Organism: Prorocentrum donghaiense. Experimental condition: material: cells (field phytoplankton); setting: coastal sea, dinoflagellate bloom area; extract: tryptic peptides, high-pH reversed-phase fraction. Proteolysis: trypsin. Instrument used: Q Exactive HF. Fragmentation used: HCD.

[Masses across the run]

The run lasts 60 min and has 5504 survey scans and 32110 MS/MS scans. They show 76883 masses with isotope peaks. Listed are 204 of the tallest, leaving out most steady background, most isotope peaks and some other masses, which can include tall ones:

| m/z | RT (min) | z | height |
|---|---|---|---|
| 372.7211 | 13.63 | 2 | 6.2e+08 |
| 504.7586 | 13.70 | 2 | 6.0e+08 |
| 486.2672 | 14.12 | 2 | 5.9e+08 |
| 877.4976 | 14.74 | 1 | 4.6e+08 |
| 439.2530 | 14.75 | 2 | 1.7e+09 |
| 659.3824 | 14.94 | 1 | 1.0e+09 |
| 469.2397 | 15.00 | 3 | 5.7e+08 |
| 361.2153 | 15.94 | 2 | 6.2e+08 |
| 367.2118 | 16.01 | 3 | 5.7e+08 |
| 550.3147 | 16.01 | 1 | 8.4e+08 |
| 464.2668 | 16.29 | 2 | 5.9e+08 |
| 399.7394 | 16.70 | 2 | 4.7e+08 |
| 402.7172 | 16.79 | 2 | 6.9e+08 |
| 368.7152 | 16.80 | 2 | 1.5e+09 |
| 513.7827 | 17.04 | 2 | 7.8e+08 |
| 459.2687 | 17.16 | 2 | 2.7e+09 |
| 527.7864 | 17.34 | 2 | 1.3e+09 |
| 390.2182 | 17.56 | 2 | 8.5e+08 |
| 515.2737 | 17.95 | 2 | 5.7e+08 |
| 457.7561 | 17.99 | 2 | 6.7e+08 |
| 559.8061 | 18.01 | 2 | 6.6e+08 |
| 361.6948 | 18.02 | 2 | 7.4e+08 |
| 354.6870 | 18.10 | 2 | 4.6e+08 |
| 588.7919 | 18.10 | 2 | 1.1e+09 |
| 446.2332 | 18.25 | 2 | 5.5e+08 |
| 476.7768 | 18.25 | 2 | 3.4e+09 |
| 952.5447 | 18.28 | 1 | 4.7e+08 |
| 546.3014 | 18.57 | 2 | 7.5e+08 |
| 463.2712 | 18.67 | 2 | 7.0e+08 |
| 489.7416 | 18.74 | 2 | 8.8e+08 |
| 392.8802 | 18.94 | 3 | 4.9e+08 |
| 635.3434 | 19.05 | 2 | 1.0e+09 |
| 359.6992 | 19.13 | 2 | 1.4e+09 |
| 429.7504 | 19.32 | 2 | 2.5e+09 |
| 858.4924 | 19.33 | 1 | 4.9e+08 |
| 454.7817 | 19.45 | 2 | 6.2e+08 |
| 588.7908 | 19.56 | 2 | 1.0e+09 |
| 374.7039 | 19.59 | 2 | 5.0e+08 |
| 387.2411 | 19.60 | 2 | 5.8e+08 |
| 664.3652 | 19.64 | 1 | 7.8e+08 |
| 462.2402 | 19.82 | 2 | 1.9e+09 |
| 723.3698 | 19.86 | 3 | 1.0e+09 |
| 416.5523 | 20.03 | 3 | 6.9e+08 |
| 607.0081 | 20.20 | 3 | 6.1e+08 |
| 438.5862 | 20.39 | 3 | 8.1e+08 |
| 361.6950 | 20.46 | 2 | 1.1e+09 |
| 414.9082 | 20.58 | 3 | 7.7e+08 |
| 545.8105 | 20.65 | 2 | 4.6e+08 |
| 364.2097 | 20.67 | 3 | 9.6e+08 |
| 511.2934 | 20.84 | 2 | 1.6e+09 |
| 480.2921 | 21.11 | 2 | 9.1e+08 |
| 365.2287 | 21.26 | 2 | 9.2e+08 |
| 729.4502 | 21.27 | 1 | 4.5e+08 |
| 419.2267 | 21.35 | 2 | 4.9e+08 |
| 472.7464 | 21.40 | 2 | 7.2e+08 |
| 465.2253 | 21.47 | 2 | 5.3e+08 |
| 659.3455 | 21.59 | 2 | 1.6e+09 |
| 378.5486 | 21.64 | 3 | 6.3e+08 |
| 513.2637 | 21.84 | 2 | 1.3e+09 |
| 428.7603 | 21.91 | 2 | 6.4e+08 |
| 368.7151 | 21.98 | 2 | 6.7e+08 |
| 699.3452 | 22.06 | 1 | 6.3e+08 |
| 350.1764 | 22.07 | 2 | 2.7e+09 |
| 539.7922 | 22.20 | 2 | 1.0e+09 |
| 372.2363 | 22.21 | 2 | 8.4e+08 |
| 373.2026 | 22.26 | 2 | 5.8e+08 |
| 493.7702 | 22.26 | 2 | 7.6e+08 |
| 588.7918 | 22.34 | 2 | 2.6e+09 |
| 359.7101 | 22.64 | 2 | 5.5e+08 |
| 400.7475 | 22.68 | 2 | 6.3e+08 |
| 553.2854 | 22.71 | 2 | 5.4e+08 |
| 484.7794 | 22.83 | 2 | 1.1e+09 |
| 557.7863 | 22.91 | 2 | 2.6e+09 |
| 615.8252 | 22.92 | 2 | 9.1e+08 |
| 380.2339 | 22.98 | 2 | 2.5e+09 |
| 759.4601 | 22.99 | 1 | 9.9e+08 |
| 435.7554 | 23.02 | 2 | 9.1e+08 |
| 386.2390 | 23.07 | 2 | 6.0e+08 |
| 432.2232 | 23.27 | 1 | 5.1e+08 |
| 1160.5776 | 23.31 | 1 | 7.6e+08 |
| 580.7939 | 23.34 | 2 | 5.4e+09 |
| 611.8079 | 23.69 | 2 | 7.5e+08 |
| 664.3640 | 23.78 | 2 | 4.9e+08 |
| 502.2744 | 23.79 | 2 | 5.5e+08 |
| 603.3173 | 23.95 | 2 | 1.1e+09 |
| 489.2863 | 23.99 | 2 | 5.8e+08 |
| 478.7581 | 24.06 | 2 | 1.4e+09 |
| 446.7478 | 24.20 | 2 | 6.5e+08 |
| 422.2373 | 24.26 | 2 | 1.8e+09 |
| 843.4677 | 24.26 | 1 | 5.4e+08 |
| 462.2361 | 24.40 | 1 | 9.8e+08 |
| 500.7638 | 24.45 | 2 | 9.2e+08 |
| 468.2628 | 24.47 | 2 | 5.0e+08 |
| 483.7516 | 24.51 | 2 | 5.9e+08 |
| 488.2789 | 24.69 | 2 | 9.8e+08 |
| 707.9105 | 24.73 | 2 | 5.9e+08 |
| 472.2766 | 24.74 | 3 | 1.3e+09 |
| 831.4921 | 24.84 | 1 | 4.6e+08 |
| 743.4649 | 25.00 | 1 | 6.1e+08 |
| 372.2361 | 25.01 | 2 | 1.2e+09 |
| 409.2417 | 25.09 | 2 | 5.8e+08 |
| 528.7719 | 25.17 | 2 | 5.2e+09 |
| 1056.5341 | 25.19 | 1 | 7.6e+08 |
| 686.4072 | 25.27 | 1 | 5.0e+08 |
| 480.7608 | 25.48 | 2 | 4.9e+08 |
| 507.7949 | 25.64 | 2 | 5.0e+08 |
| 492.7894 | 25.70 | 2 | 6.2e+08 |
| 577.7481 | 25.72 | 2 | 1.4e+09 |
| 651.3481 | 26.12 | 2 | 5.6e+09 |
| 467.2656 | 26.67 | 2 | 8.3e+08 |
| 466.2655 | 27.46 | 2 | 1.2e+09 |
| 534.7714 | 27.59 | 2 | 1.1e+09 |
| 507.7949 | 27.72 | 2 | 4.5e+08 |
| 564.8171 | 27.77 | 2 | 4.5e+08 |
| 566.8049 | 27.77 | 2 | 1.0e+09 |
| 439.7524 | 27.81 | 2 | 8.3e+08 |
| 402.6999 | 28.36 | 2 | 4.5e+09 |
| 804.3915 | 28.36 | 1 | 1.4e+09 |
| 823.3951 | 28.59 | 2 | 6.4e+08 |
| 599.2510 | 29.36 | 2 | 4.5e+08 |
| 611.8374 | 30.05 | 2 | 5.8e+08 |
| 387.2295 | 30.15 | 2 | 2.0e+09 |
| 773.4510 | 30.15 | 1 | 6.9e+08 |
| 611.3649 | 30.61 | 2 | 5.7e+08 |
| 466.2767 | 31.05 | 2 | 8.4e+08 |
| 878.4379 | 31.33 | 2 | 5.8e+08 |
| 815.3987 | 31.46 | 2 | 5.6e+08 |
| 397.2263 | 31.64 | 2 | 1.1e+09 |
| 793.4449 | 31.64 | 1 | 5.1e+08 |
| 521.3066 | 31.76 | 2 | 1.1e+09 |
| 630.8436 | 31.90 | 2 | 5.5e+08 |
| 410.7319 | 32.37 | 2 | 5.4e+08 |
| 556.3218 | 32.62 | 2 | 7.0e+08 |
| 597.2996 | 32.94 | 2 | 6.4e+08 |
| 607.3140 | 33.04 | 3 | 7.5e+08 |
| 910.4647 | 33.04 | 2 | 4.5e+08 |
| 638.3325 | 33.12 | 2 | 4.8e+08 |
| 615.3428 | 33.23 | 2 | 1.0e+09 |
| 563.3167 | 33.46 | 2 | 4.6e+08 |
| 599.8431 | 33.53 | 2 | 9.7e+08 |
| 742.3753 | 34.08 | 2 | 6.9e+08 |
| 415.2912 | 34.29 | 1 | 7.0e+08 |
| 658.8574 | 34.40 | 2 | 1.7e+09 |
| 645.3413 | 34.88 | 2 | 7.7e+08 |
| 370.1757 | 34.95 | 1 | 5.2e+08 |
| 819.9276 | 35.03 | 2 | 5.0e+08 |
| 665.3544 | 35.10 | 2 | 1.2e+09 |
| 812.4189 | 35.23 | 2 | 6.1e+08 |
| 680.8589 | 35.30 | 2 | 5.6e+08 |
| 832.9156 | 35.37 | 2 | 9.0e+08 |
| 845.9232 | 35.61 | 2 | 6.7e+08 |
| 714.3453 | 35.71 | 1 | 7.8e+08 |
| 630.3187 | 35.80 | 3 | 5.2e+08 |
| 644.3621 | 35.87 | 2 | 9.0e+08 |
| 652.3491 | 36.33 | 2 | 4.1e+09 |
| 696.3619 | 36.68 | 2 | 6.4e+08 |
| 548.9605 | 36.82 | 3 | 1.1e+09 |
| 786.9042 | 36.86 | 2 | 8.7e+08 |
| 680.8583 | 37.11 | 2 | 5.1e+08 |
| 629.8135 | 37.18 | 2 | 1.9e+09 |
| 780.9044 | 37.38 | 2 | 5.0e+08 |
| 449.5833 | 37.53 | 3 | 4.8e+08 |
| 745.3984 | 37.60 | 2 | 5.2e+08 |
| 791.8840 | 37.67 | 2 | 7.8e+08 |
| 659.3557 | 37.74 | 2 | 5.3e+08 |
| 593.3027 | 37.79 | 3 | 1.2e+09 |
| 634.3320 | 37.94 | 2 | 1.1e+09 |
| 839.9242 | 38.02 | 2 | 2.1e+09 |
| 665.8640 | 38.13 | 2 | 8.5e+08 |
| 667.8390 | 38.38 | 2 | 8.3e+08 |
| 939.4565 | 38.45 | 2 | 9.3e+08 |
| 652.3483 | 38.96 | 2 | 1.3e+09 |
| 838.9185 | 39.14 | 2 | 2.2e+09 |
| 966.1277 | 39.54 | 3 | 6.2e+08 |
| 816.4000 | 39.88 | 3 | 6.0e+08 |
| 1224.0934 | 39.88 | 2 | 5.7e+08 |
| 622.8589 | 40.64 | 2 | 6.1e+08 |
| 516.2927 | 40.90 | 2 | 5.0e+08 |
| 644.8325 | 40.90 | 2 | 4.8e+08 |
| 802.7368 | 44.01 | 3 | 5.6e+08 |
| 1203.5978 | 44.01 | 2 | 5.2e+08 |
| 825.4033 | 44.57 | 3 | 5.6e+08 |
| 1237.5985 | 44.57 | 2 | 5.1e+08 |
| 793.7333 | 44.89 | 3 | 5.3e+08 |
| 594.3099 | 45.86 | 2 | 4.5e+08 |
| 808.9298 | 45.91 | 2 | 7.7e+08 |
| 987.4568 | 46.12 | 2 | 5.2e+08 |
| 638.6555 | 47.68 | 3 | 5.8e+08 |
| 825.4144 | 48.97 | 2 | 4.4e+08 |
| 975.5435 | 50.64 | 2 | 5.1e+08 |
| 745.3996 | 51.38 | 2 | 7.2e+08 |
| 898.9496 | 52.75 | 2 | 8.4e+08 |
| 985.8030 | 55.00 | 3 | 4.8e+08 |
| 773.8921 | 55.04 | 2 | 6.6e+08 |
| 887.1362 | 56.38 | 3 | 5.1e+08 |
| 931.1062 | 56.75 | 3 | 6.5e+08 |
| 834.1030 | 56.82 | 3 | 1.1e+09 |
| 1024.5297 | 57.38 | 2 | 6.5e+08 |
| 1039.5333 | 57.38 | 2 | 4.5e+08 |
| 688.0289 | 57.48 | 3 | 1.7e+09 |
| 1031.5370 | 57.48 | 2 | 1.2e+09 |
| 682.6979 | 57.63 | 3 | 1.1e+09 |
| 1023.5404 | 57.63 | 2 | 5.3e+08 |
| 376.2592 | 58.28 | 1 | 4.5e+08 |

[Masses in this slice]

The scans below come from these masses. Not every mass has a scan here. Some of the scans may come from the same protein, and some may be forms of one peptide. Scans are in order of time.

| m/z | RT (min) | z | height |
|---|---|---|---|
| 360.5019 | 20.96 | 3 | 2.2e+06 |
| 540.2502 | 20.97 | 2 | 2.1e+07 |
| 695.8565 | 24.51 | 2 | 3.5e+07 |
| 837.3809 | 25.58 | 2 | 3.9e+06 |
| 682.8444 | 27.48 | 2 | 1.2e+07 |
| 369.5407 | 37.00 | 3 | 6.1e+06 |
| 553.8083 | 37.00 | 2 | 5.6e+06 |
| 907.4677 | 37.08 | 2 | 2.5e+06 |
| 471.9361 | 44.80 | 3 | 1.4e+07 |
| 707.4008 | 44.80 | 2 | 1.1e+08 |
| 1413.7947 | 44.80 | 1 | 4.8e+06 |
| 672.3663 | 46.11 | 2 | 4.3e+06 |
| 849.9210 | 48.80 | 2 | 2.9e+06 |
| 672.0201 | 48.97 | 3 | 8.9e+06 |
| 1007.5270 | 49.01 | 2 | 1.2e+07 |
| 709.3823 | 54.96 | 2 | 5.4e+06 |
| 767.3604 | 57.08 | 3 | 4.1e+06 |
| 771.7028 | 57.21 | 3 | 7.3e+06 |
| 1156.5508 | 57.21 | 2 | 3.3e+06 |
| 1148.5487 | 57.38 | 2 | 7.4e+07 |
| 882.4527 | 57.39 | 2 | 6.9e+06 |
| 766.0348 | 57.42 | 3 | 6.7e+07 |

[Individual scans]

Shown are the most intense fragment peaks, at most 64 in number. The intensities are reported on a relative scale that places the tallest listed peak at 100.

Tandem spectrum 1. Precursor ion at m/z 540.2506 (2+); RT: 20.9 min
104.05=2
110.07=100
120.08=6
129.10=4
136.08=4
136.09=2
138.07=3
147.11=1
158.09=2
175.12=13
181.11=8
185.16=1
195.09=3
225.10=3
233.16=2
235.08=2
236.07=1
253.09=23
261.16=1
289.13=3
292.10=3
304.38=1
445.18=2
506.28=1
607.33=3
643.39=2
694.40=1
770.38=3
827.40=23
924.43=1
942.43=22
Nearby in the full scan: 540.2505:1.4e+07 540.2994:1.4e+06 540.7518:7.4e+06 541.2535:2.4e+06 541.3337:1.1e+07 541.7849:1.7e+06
Candidate: HDGYTSLMR [0.99]
From: glycine--tRNA ligase (PCOR1329_LOCUS71304, A0ABN9WWQ2, Prorocentrum cordatum)
Ion assignments:
104.05 M immonium
110.07 H immonium
136.08 Y immonium
158.09 y1-17
175.12 y1
225.10 a2
235.08 b2-18
253.09 b2
289.13 y2-17
292.10 b3-18
506.28 y4
607.33 y5
770.38 y6
827.40 y7
924.43 y8-18
942.43 y8

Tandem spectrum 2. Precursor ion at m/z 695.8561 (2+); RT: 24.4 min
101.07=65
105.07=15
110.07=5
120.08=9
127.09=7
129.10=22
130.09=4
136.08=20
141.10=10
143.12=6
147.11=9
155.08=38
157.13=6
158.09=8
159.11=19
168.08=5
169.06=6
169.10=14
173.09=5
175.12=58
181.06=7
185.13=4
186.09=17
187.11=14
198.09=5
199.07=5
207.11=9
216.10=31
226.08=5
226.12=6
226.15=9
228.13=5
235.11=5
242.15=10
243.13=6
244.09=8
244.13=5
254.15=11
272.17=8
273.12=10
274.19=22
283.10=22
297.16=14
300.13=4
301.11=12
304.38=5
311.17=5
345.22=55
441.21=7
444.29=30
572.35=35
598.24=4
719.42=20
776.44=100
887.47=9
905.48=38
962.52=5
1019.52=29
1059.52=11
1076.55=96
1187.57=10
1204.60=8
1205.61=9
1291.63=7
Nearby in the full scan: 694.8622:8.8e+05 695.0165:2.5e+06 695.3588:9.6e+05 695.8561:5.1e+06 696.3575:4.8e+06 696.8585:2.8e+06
Candidate: VSQGNEGFQVAVR [0.99]
From: pyruvate, water dikinase (PCOR1329_LOCUS41123, A0ABN9TR41, Prorocentrum cordatum)
Ion assignments:
101.07 Q immonium
120.08 F immonium
158.09 y1-17
159.11 a2
169.10 b2-18
175.12 y1
186.09 int QG
187.11 b2
198.09 int SQ-18
216.10 int SQ
226.08 int NE-18
228.13 int QV
244.09 int NE
273.12 int SQG
274.19 y2
283.10 int GNE-18
297.16 b3-18
300.13 int QGN
301.11 int GNE
345.22 y3
444.29 y4
572.35 y5
719.42 y6
776.44 y7
887.47 y8-18
905.48 y8
1019.52 y9
1059.52 y10-17
1076.55 y10
1187.57 y11-17
1204.60 y11
1205.61 y11 13C
1291.63 y12

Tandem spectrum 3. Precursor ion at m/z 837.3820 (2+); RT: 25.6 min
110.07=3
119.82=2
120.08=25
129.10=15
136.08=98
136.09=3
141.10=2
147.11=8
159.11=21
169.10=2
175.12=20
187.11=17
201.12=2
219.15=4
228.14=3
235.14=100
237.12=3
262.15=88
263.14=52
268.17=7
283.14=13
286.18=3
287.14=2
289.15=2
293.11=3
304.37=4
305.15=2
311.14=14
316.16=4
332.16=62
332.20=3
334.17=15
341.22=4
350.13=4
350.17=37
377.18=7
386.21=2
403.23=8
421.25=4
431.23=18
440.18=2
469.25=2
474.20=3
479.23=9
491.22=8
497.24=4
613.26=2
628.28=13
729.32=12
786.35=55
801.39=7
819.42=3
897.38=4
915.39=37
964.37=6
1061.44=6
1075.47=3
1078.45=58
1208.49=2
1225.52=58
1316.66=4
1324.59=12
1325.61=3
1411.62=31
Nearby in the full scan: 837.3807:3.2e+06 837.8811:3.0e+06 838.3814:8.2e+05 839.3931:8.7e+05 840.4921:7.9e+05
Candidate: none found

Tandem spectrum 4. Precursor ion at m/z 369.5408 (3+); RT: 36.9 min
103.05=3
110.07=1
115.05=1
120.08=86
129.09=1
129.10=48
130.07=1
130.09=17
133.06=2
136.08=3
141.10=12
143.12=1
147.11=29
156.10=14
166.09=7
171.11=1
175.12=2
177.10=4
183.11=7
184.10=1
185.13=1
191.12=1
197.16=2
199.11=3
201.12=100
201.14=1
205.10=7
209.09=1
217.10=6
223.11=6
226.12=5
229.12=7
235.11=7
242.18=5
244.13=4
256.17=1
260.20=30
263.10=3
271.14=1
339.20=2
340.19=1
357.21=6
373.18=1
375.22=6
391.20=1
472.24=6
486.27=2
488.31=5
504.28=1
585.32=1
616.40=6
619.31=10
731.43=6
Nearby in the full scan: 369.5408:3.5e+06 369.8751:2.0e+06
Candidate: DIFDKIDLK [0.99]
From: glycerol-3-phosphate dehydrogenase (PCOR1329_LOCUS14856, A0ABN9QWU4, Prorocentrum cordatum)
Ion assignments:
120.08 F immonium
129.10 y1-18
130.09 y1-17
147.11 y1
201.12 a2
229.12 b2
235.11 int FD-28
242.18 y2-18
244.13 int DK
260.20 y2
263.10 int FD
357.21 y3-18
375.22 y3
391.20 int FDK
472.24 b8-17^2
488.31 y4
504.28 int IFDK
616.40 y5
619.31 b5
731.43 y6

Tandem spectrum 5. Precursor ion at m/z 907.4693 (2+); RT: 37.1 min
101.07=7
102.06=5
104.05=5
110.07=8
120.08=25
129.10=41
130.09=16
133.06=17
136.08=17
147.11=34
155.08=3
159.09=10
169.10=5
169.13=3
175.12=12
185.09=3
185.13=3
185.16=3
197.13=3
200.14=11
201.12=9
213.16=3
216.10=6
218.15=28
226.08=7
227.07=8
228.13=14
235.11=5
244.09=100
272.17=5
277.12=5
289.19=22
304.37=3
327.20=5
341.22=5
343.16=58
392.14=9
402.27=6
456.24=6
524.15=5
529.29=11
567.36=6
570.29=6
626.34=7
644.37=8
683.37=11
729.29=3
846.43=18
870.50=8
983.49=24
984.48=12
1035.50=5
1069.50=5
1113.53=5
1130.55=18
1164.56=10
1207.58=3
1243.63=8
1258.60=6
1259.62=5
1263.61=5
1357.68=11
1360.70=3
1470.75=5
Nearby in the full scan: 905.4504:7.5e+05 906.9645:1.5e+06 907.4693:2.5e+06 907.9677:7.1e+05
Candidate: DQVLNLFHSDNQLAAK as its M+1 isotope [0.99]
From: glycine--tRNA ligase (PCOR1329_LOCUS71304, A0ABN9WWQ2, Prorocentrum cordatum)
Ion assignments:
101.07 Q immonium
110.07 H immonium
120.08 F immonium
129.10 y1-18
130.09 y1-17
147.11 y1
185.13 int LA
185.16 int VL-28
200.14 y2-18
201.12 y2-17
213.16 int VL
216.10 a2
218.15 y2
226.08 b2-18
227.07 b2-17
228.13 int QV
244.09 b2
289.19 y3
327.20 int VLN
341.22 int QVL
343.16 b3
402.27 y4
456.24 b4
570.29 b5
644.37 y6
683.37 b6
846.43 y8
983.49 y9
1113.53 y10-17
1130.55 y10
1243.63 y11
1357.68 y12
1470.75 y13

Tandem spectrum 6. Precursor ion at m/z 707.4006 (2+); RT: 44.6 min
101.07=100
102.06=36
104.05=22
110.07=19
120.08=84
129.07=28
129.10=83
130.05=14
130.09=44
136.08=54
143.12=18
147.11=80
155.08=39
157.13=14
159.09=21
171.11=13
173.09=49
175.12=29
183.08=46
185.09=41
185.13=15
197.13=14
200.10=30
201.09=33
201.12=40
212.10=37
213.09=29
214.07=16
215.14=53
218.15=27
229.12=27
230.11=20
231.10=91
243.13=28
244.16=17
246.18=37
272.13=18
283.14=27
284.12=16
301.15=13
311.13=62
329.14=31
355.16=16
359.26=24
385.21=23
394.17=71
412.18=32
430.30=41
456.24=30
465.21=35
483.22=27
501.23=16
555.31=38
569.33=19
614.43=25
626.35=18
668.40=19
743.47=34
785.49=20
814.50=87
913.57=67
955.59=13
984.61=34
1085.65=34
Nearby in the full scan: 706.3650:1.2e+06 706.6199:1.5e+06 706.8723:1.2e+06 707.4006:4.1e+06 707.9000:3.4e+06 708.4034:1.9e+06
Candidate: EAQTAVAEALAIVK [0.99]
From: Uncharacterized protein (PCOR1329_LOCUS3810, A0ABN9PKI8, Prorocentrum cordatum)
Ion assignments:
101.07 Q immonium
102.06 a1
129.10 y1-18
130.09 y1-17
147.11 y1
173.09 a2
183.08 b2-18
201.09 b2
246.18 y2
272.13 int AEA
301.15 a3
311.13 b3-18
329.14 b3
359.26 y3
385.21 int AEAL
412.18 b4-18
430.30 y4
483.22 b5-18
501.23 b5
614.43 y6
743.47 y7
814.50 y8
913.57 y9
984.61 y10
1085.65 y11

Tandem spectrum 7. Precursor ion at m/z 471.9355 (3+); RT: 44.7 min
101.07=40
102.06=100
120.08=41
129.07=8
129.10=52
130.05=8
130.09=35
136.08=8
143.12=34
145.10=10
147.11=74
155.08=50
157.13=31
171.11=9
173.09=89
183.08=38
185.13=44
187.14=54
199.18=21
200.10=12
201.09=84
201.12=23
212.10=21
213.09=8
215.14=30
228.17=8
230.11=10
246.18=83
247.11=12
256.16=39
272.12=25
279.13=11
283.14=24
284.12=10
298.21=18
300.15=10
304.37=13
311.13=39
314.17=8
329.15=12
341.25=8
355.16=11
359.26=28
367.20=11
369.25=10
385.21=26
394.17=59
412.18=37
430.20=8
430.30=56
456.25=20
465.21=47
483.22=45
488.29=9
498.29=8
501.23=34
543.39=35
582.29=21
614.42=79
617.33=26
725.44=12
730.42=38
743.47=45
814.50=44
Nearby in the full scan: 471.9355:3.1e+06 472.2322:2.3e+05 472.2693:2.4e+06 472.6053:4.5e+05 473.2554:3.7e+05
Same neutral mass as scan 6, at another charge and at about the same time. Shared peaks include scan 6's b5, y1, y2, y3, y4, y6, y7 and y8.
Candidate: EAQTAVAEALAIVK [0.99]
From: Uncharacterized protein (PCOR1329_LOCUS3810, A0ABN9PKI8, Prorocentrum cordatum)
Ion assignments:
101.07 Q immonium
102.06 a1
129.10 y1-18
130.09 y1-17
143.12 int AV-28
147.11 y1
157.13 int AL-28
171.11 int AV
173.09 a2
183.08 b2-18
185.13 int AL
200.10 int AQ
201.09 b2
212.10 int QT-18
228.17 y2-18
230.11 int QT
246.18 y2
256.16 int ALA
272.12 int AEA
298.21 int LAI
300.15 int VAE
311.13 b3-18
314.17 int EAL
329.15 b3
341.25 y3-18
359.26 y3
369.25 int ALAI
385.21 int AEAL
412.18 b4-18
430.20 b4
430.30 y4
483.22 b5-18
501.23 b5
543.39 y5
582.29 b6-18
614.42 y6
743.47 y7
814.50 y8

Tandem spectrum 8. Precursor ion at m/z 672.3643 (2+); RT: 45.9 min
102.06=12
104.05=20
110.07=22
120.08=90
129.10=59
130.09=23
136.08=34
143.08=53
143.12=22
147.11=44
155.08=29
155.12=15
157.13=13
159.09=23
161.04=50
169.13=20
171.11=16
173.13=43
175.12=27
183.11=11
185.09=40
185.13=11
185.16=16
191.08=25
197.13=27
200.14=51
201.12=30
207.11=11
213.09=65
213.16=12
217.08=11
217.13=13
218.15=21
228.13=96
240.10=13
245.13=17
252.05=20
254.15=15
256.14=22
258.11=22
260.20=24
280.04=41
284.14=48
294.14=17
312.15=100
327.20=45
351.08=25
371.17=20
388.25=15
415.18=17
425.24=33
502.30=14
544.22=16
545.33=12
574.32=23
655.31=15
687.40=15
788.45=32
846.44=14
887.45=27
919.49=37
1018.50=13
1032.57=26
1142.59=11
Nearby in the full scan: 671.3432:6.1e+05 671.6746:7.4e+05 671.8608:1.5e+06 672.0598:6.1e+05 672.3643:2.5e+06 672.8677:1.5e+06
Candidate: DPVLMTIGEAVAK [0.99]
From: glycine--tRNA ligase (PCOR1329_LOCUS71304, A0ABN9WWQ2, Prorocentrum cordatum)
Ion assignments:
102.06 E immonium
104.05 M immonium
129.10 y1-18
130.09 y1-17
147.11 y1
185.09 a2
200.14 y2-18
201.12 y2-17
213.09 b2
218.15 y2
240.10 int GEA-18
258.11 int GEA
294.14 b3-18
312.15 b3
388.25 y4
425.24 b4
574.32 y6
687.40 y7
788.45 y8
919.49 y9
1032.57 y10

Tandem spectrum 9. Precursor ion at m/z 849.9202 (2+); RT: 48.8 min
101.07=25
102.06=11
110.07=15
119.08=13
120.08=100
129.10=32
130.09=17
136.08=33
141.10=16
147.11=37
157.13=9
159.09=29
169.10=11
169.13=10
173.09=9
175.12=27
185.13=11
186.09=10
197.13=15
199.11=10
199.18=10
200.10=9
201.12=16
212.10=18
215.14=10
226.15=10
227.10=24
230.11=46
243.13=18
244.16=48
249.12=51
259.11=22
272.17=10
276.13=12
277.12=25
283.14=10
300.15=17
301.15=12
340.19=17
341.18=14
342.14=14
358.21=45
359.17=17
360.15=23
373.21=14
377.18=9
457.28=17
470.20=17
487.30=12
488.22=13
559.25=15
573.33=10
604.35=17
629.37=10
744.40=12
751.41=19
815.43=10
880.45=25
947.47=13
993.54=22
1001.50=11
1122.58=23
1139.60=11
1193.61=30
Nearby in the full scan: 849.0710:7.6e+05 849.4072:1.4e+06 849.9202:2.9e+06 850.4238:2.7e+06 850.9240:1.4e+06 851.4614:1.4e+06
Candidate: EFTQAEIEFFVNPK [0.99]
From: glycine--tRNA ligase (PCOR1329_LOCUS71304, A0ABN9WWQ2, Prorocentrum cordatum)
Ion assignments:
101.07 Q immonium
102.06 a1
120.08 F immonium
129.10 y1-18
130.09 y1-17
147.11 y1
200.10 int QA
212.10 int NP
215.14 int EI-28
226.15 y2-18
230.11 int TQ
243.13 int EI
244.16 y2
249.12 a2
259.11 b2-18
277.12 b2
283.14 int TQA-18
301.15 int TQA
341.18 y3-17
358.21 y3
359.17 int FTQ-18
360.15 b3-18
377.18 int FTQ
457.28 y4
488.22 b4-18
559.25 b5-18
604.35 y5
751.41 y6
880.45 y7
993.54 y8
1122.58 y9
1193.61 y10

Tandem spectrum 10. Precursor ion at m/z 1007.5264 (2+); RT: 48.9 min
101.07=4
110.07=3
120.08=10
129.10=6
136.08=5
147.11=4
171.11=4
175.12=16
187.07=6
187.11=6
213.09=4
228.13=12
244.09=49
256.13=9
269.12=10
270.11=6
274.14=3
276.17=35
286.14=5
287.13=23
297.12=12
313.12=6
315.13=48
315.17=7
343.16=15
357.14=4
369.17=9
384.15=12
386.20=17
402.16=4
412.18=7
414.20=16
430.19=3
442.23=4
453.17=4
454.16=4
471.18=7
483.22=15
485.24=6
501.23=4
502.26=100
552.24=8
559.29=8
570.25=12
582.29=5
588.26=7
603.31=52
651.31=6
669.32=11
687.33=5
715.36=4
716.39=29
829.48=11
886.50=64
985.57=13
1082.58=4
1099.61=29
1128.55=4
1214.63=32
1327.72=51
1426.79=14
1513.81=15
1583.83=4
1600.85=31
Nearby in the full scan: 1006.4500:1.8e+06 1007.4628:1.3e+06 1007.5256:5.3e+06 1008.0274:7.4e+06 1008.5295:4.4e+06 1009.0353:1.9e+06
Candidate: ADGAVSSVLDNVGLLTPETR [0.99]
From: TPM domain-containing protein (PCOR1329_LOCUS84138, A0ABN9YBI2, Prorocentrum cordatum)
Ion assignments:
171.11 int AV
175.12 y1
187.07 b2
187.11 int VS
228.13 int GAV
244.09 b3
256.13 int VSS-18
274.14 int VSS
276.17 y2
287.13 a4
297.12 b4-18
315.13 b4
315.17 int GAVS
343.16 int LDN
386.20 a5
414.20 b5
442.23 int VLDN
483.22 b6-18
485.24 y4-17
501.23 b6
502.26 y4
570.25 b7-18
588.26 b7
603.31 y5
669.32 b8-18
687.33 b8
716.39 y6
829.48 y7
886.50 y8
985.57 y9
1082.58 y10-17
1099.61 y10
1128.55 b12
1214.63 y11
1327.72 y12
1426.79 y13
1513.81 y14
1583.83 y15-17
1600.85 y15

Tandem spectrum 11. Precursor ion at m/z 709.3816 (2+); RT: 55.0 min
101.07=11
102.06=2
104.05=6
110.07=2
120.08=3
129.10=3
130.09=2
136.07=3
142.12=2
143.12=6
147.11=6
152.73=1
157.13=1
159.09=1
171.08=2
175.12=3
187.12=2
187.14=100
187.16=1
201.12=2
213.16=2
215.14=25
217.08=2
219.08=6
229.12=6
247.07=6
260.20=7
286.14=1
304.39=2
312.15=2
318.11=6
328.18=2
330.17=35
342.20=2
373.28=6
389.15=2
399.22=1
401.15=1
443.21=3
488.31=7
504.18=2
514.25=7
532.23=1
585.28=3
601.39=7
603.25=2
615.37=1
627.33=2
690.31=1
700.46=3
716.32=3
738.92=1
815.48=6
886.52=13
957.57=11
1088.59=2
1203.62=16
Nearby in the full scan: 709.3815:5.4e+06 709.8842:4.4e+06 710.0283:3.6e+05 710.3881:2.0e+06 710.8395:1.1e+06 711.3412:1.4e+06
Candidate: TLDMAADVLDILK [0.99]
From: pyruvate, water dikinase (PCOR1329_LOCUS41123, A0ABN9TR41, Prorocentrum cordatum)
Ion assignments:
104.05 M immonium
129.10 y1-18
130.09 y1-17
147.11 y1
187.14 a2
201.12 int LD-28
213.16 int VL
215.14 b2
219.08 int DM-28
229.12 int LD
247.07 int DM
260.20 y2
286.14 int ADV
312.15 b3-18
318.11 int DMA
328.18 int DVL
330.17 b3
342.20 int LDI
373.28 y3
389.15 int DMAA
399.22 int ADVL
443.21 int DVLD
488.31 y4
601.39 y5
700.46 y6
815.48 y7
886.52 y8
957.57 y9
1088.59 y10
1203.62 y11

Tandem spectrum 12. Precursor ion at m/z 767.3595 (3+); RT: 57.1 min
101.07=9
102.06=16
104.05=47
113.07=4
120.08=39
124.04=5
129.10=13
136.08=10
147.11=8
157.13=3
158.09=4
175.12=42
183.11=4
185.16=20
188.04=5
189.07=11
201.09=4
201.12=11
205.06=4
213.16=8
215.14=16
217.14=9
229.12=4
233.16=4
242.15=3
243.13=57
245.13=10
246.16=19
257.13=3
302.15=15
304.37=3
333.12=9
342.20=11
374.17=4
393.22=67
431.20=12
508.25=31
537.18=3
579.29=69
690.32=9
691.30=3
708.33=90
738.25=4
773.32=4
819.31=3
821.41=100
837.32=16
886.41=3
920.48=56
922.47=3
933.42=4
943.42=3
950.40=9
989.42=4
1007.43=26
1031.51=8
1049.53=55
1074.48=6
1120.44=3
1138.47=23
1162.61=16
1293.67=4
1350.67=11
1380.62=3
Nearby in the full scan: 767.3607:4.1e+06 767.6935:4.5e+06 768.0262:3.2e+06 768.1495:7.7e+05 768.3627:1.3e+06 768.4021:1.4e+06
Candidate: GM[+15.9949]QGM[+15.9949]SGGVIGMLEVIEADFAR [0.99]
From: Uncharacterized protein (PCOR1329_LOCUS3810, A0ABN9PKI8, Prorocentrum cordatum)
Ion assignments:
101.07 Q immonium
102.06 E immonium
104.05 M immonium
120.08 F immonium
158.09 y1-17
175.12 y1
185.16 int VI-28
189.07 int GM
201.09 int EA
201.12 int EV-28
205.06 b2
213.16 int VI
215.14 int LE-28
217.14 int ML-28
229.12 int EV
243.13 int LE
245.13 int ML
246.16 y2
302.15 int IGM
333.12 b3
342.20 int LEV
374.17 int MLE
393.22 y3
431.20 int GMLE
508.25 y4
537.18 b5
579.29 y5
690.32 y6-18
691.30 y6-17
708.33 y6
738.25 b8
773.32 b9-64
819.31 b9-18
821.41 y7
837.32 b9
886.41 b10-64
920.48 y8
950.40 b10
989.42 b11-18
1007.43 b11
1031.51 y9-18
1049.53 y9
1120.44 b12-18
1138.47 b12
1162.61 y10
1293.67 y11
1350.67 y12

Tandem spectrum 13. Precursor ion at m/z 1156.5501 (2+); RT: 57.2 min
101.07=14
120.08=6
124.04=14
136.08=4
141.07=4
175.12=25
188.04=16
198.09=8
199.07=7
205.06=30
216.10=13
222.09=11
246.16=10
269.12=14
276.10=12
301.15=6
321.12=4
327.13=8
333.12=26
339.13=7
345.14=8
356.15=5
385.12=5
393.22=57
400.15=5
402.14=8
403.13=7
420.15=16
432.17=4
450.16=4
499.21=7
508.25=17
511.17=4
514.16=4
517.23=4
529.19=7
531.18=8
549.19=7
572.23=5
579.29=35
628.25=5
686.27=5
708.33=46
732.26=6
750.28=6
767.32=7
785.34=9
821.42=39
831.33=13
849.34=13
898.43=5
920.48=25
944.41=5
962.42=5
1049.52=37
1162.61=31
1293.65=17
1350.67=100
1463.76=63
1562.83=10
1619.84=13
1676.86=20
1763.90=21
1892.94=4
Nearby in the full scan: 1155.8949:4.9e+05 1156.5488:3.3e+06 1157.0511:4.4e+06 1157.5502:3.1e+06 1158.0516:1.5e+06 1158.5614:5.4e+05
Candidate: GM[+15.9949]QSESGGVIGMIEVIEADFAR [0.99]
From: a variant or close relative of Uncharacterized protein (PCOR1329_LOCUS3810, A0ABN9PKI8, Prorocentrum cordatum)
Ion assignments:
101.07 Q immonium
120.08 F immonium
141.07 b2-64
175.12 y1
198.09 int QS-18
205.06 b2
216.10 int QS
246.16 y2
269.12 b3-64
276.10 int M[+15.9949]Q
301.15 int SGGV
327.13 int QSE-18
333.12 b3
345.14 int QSE
356.15 b4-64
393.22 y3
402.14 b4-18
403.13 b4-17
420.15 b4
508.25 y4
531.18 b5-18
549.19 b5
572.23 b6-64
579.29 y5
708.33 y6
732.26 b8-18
750.28 b8
785.34 b9-64
821.42 y7
831.33 b9-18
849.34 b9
898.43 b10-64
920.48 y8
944.41 b10-18
962.42 b10
1049.52 y9
1162.61 y10
1293.65 y11
1350.67 y12
1463.76 y13
1562.83 y14
1619.84 y15
1676.86 y16
1763.90 y17
1892.94 y18

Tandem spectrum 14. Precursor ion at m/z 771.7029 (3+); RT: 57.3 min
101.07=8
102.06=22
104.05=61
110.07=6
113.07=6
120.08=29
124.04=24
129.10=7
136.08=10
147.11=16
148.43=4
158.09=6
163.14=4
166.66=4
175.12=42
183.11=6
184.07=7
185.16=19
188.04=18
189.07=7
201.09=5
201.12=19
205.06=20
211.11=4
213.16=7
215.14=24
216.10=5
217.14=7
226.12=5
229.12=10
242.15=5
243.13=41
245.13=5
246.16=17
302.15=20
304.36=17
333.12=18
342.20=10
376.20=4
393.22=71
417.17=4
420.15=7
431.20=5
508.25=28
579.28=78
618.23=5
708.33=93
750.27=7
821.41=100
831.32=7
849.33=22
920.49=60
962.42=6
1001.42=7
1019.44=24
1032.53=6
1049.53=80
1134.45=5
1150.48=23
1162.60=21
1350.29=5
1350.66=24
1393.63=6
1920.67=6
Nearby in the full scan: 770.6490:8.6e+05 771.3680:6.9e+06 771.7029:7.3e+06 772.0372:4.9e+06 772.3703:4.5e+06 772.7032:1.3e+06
Candidate: GM[+15.9949]QSESGGVIGMIEVIEADFAR as its M+1 isotope [0.99]
From: a variant or close relative of Uncharacterized protein (PCOR1329_LOCUS3810, A0ABN9PKI8, Prorocentrum cordatum)
Ion assignments:
101.07 Q immonium
102.06 E immonium
104.05 M immonium
120.08 F immonium
158.09 y1-17
175.12 y1
185.16 int VI-28
189.07 int GM
201.09 int EA
201.12 int EV-28
205.06 b2
211.11 int EV-18
213.16 int VI
215.14 int IE-28
216.10 int QS
217.14 int MI-28
229.12 int EV
243.13 int IE
245.13 int MI
246.16 y2
302.15 int IGM
333.12 b3
342.20 int IEV
376.20 y3-17
393.22 y3
420.15 b4
431.20 int GMIE
508.25 y4
579.28 y5
708.33 y6
750.27 b8
821.41 y7
831.32 b9-18
849.33 b9
920.49 y8
962.42 b10
1001.42 b11-18
1019.44 b11
1049.53 y9
1150.48 b12
1162.60 y10
1350.66 y12

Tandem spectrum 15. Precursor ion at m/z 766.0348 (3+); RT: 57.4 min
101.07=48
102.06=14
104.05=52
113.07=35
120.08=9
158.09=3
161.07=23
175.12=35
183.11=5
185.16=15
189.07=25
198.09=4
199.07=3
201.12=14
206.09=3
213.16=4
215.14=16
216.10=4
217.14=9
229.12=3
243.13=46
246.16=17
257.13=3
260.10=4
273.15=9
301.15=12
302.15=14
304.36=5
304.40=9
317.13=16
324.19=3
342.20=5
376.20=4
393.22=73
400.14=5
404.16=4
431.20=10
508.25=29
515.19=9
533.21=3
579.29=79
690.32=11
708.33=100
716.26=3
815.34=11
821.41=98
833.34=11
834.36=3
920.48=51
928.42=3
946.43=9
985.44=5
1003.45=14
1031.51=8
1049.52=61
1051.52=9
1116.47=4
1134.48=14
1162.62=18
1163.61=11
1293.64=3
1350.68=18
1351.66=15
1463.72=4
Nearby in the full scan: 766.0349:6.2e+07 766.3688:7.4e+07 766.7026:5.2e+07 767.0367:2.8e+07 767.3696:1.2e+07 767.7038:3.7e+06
Against scan 13, this peptide measures about 16.00 Da lighter. The peaks in common include scan 13's y5, y6, y7, y8, y9, y10, y11 and y12. Shifted by that mass: that scan's b3 to 317.13, b4 to 404.16, b9 to 833.34, b10 to 946.43.
Candidate: GMQSESGGVIGMIEVIEADFAR [0.99]
From: a variant or close relative of Uncharacterized protein (PCOR1329_LOCUS3810, A0ABN9PKI8, Prorocentrum cordatum)
Ion assignments:
101.07 Q immonium
102.06 E immonium
104.05 M immonium
120.08 F immonium
158.09 y1-17
161.07 a2
175.12 y1
185.16 int VI-28
189.07 b2
198.09 int QS-18
201.12 int EV-28
213.16 int VI
215.14 int IE-28
216.10 int QS
229.12 int EV
243.13 int IE
246.16 y2
260.10 int MQ
301.15 int SGGV
302.15 int IGM
317.13 b3
342.20 int IEV
376.20 y3-17
393.22 y3
404.16 b4
431.20 int GMIE
508.25 y4
515.19 b5-18
579.29 y5
690.32 y6-18
708.33 y6
716.26 b8-18
815.34 b9-18
821.41 y7
833.34 b9
920.48 y8
928.42 b10-18
946.43 b10
985.44 b11-18
1003.45 b11
1031.51 y9-18
1049.52 y9
1116.47 b12-18
1134.48 b12
1162.62 y10
1293.64 y11
1350.68 y12

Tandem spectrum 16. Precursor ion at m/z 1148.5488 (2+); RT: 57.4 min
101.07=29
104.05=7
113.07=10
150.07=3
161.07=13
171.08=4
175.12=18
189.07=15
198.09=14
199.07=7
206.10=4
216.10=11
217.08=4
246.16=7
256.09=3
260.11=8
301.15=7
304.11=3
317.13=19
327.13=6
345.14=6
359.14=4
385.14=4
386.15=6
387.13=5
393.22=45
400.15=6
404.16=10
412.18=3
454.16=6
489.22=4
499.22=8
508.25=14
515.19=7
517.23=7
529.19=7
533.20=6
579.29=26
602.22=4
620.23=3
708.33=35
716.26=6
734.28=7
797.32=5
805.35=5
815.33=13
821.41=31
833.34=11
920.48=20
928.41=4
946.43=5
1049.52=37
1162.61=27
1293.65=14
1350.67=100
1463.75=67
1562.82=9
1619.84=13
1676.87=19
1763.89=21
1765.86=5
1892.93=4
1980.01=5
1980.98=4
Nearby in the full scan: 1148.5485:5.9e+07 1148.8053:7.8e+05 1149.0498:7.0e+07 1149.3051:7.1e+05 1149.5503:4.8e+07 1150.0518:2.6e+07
Same neutral mass as scan 15, at another charge and at about the same time. Shared peaks include scan 15's y5, y6, y7, y8, y9, y10, y11 and y12.
Candidate: GMQSESGGVIGMIEVIEADFAR [0.99]
From: a variant or close relative of Uncharacterized protein (PCOR1329_LOCUS3810, A0ABN9PKI8, Prorocentrum cordatum)
Ion assignments:
101.07 Q immonium
104.05 M immonium
161.07 a2
175.12 y1
189.07 b2
198.09 int QS-18
199.07 int SE-18
216.10 int QS
217.08 int SE
246.16 y2
260.11 int MQ
301.15 int SGGV
304.11 int SES
317.13 b3
327.13 int QSE-18
345.14 int QSE
386.15 b4-18
387.13 b4-17
393.22 y3
404.16 b4
508.25 y4
515.19 b5-18
533.20 b5
579.29 y5
602.22 b6-18
620.23 b6
708.33 y6
716.26 b8-18
734.28 b8
805.35 a9
815.33 b9-18
821.41 y7
833.34 b9
920.48 y8
928.41 b10-18
946.43 b10
1049.52 y9
1162.61 y10
1293.65 y11
1350.67 y12
1463.75 y13
1562.82 y14
1619.84 y15
1676.87 y16
1763.89 y17
1892.93 y18

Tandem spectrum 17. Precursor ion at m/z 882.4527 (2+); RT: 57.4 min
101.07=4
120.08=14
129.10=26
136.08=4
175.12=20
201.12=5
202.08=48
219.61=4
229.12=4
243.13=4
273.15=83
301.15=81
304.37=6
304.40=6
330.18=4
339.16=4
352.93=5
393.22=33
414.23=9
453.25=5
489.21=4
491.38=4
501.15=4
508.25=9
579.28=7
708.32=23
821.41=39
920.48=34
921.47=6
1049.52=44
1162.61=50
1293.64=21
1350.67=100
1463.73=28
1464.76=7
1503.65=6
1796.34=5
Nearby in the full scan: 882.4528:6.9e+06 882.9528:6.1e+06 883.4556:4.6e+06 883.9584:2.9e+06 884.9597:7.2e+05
Against scan 15, this peptide measures about 532.19 Da lighter. Recurring here: scan 15's y5, y6, y7, y8, y9, y10, y11 and y12. Shifted by that mass: that scan's b9 to 301.15 (b4 here), b10 to 414.23 (b5 here).
Candidate: SGGVIGMIEVIEADFAR [0.98]
From: Uncharacterized protein (PCOR1329_LOCUS3810, A0ABN9PKI8, Prorocentrum cordatum)
Ion assignments:
120.08 F immonium
175.12 y1
201.12 int EV-28
202.08 b3
229.12 int EV
243.13 int IE
273.15 a4
301.15 b4
393.22 y3
414.23 b5
453.25 b6-18
508.25 y4
579.28 y5
708.32 y6
821.41 y7
920.48 y8
1049.52 y9
1162.61 y10
1293.64 y11
1350.67 y12
1463.73 y13

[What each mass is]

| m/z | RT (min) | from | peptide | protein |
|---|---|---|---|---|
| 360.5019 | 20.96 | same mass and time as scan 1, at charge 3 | HDGYTSLMR | glycine--tRNA ligase (A0ABN9WWQ2) |
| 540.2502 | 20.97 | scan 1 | HDGYTSLMR | glycine--tRNA ligase (A0ABN9WWQ2) |
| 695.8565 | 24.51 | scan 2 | VSQGNEGFQVAVR | pyruvate, water dikinase (A0ABN9TR41) |
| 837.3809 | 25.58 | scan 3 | unknown | - |
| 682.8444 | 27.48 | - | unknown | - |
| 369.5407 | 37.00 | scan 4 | DIFDKIDLK | glycerol-3-phosphate dehydrogenase (A0ABN9QWU4) |
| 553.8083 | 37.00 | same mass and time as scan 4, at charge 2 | DIFDKIDLK | glycerol-3-phosphate dehydrogenase (A0ABN9QWU4) |
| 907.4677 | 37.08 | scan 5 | DQVLNLFHSDNQLAAK as its M+1 isotope | glycine--tRNA ligase (A0ABN9WWQ2) |
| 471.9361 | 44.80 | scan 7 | EAQTAVAEALAIVK | Uncharacterized protein (A0ABN9PKI8) |
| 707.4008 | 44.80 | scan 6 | EAQTAVAEALAIVK | Uncharacterized protein (A0ABN9PKI8) |
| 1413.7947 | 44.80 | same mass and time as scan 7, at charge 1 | EAQTAVAEALAIVK | Uncharacterized protein (A0ABN9PKI8) |
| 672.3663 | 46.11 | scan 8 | DPVLMTIGEAVAK | glycine--tRNA ligase (A0ABN9WWQ2) |
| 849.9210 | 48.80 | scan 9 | EFTQAEIEFFVNPK | glycine--tRNA ligase (A0ABN9WWQ2) |
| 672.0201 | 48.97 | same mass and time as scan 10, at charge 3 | ADGAVSSVLDNVGLLTPETR | TPM domain-containing protein (A0ABN9YBI2) |
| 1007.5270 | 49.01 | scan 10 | ADGAVSSVLDNVGLLTPETR | TPM domain-containing protein (A0ABN9YBI2) |
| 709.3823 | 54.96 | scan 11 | TLDMAADVLDILK | pyruvate, water dikinase (A0ABN9TR41) |
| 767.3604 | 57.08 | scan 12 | GM[+15.9949]QGM[+15.9949]SGGVIGMLEVIEADFAR | Uncharacterized protein (A0ABN9PKI8) |
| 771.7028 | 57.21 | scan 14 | GM[+15.9949]QSESGGVIGMIEVIEADFAR as its M+1 isotope | a variant or close relative of Uncharacterized protein (A0ABN9PKI8) |
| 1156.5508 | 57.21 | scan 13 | GM[+15.9949]QSESGGVIGMIEVIEADFAR | a variant or close relative of Uncharacterized protein (A0ABN9PKI8) |
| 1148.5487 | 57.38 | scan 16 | GMQSESGGVIGMIEVIEADFAR | a variant or close relative of Uncharacterized protein (A0ABN9PKI8) |
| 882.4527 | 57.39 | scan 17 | SGGVIGMIEVIEADFAR | Uncharacterized protein (A0ABN9PKI8) |
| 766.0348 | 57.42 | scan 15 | GMQSESGGVIGMIEVIEADFAR | a variant or close relative of Uncharacterized protein (A0ABN9PKI8) |

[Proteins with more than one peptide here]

- Scans 1, 5, 8 and 9: 4 peptides of glycine--tRNA ligase (PCOR1329_LOCUS71304, A0ABN9WWQ2, Prorocentrum cordatum). These scans cover residues 65-78, 90-118 and 354-362 of its 473 residues.
- Scans 2 and 11: 2 peptides of pyruvate, water dikinase (PCOR1329_LOCUS41123, A0ABN9TR41, Prorocentrum cordatum). These scans cover residues 250-262 and 783-795 of its 926 residues.
- Scans 6, 7, 12, 13, 14, 15, 16 and 17: 4 peptides of Uncharacterized protein (PCOR1329_LOCUS3810, A0ABN9PKI8, Prorocentrum cordatum) or of its close relatives.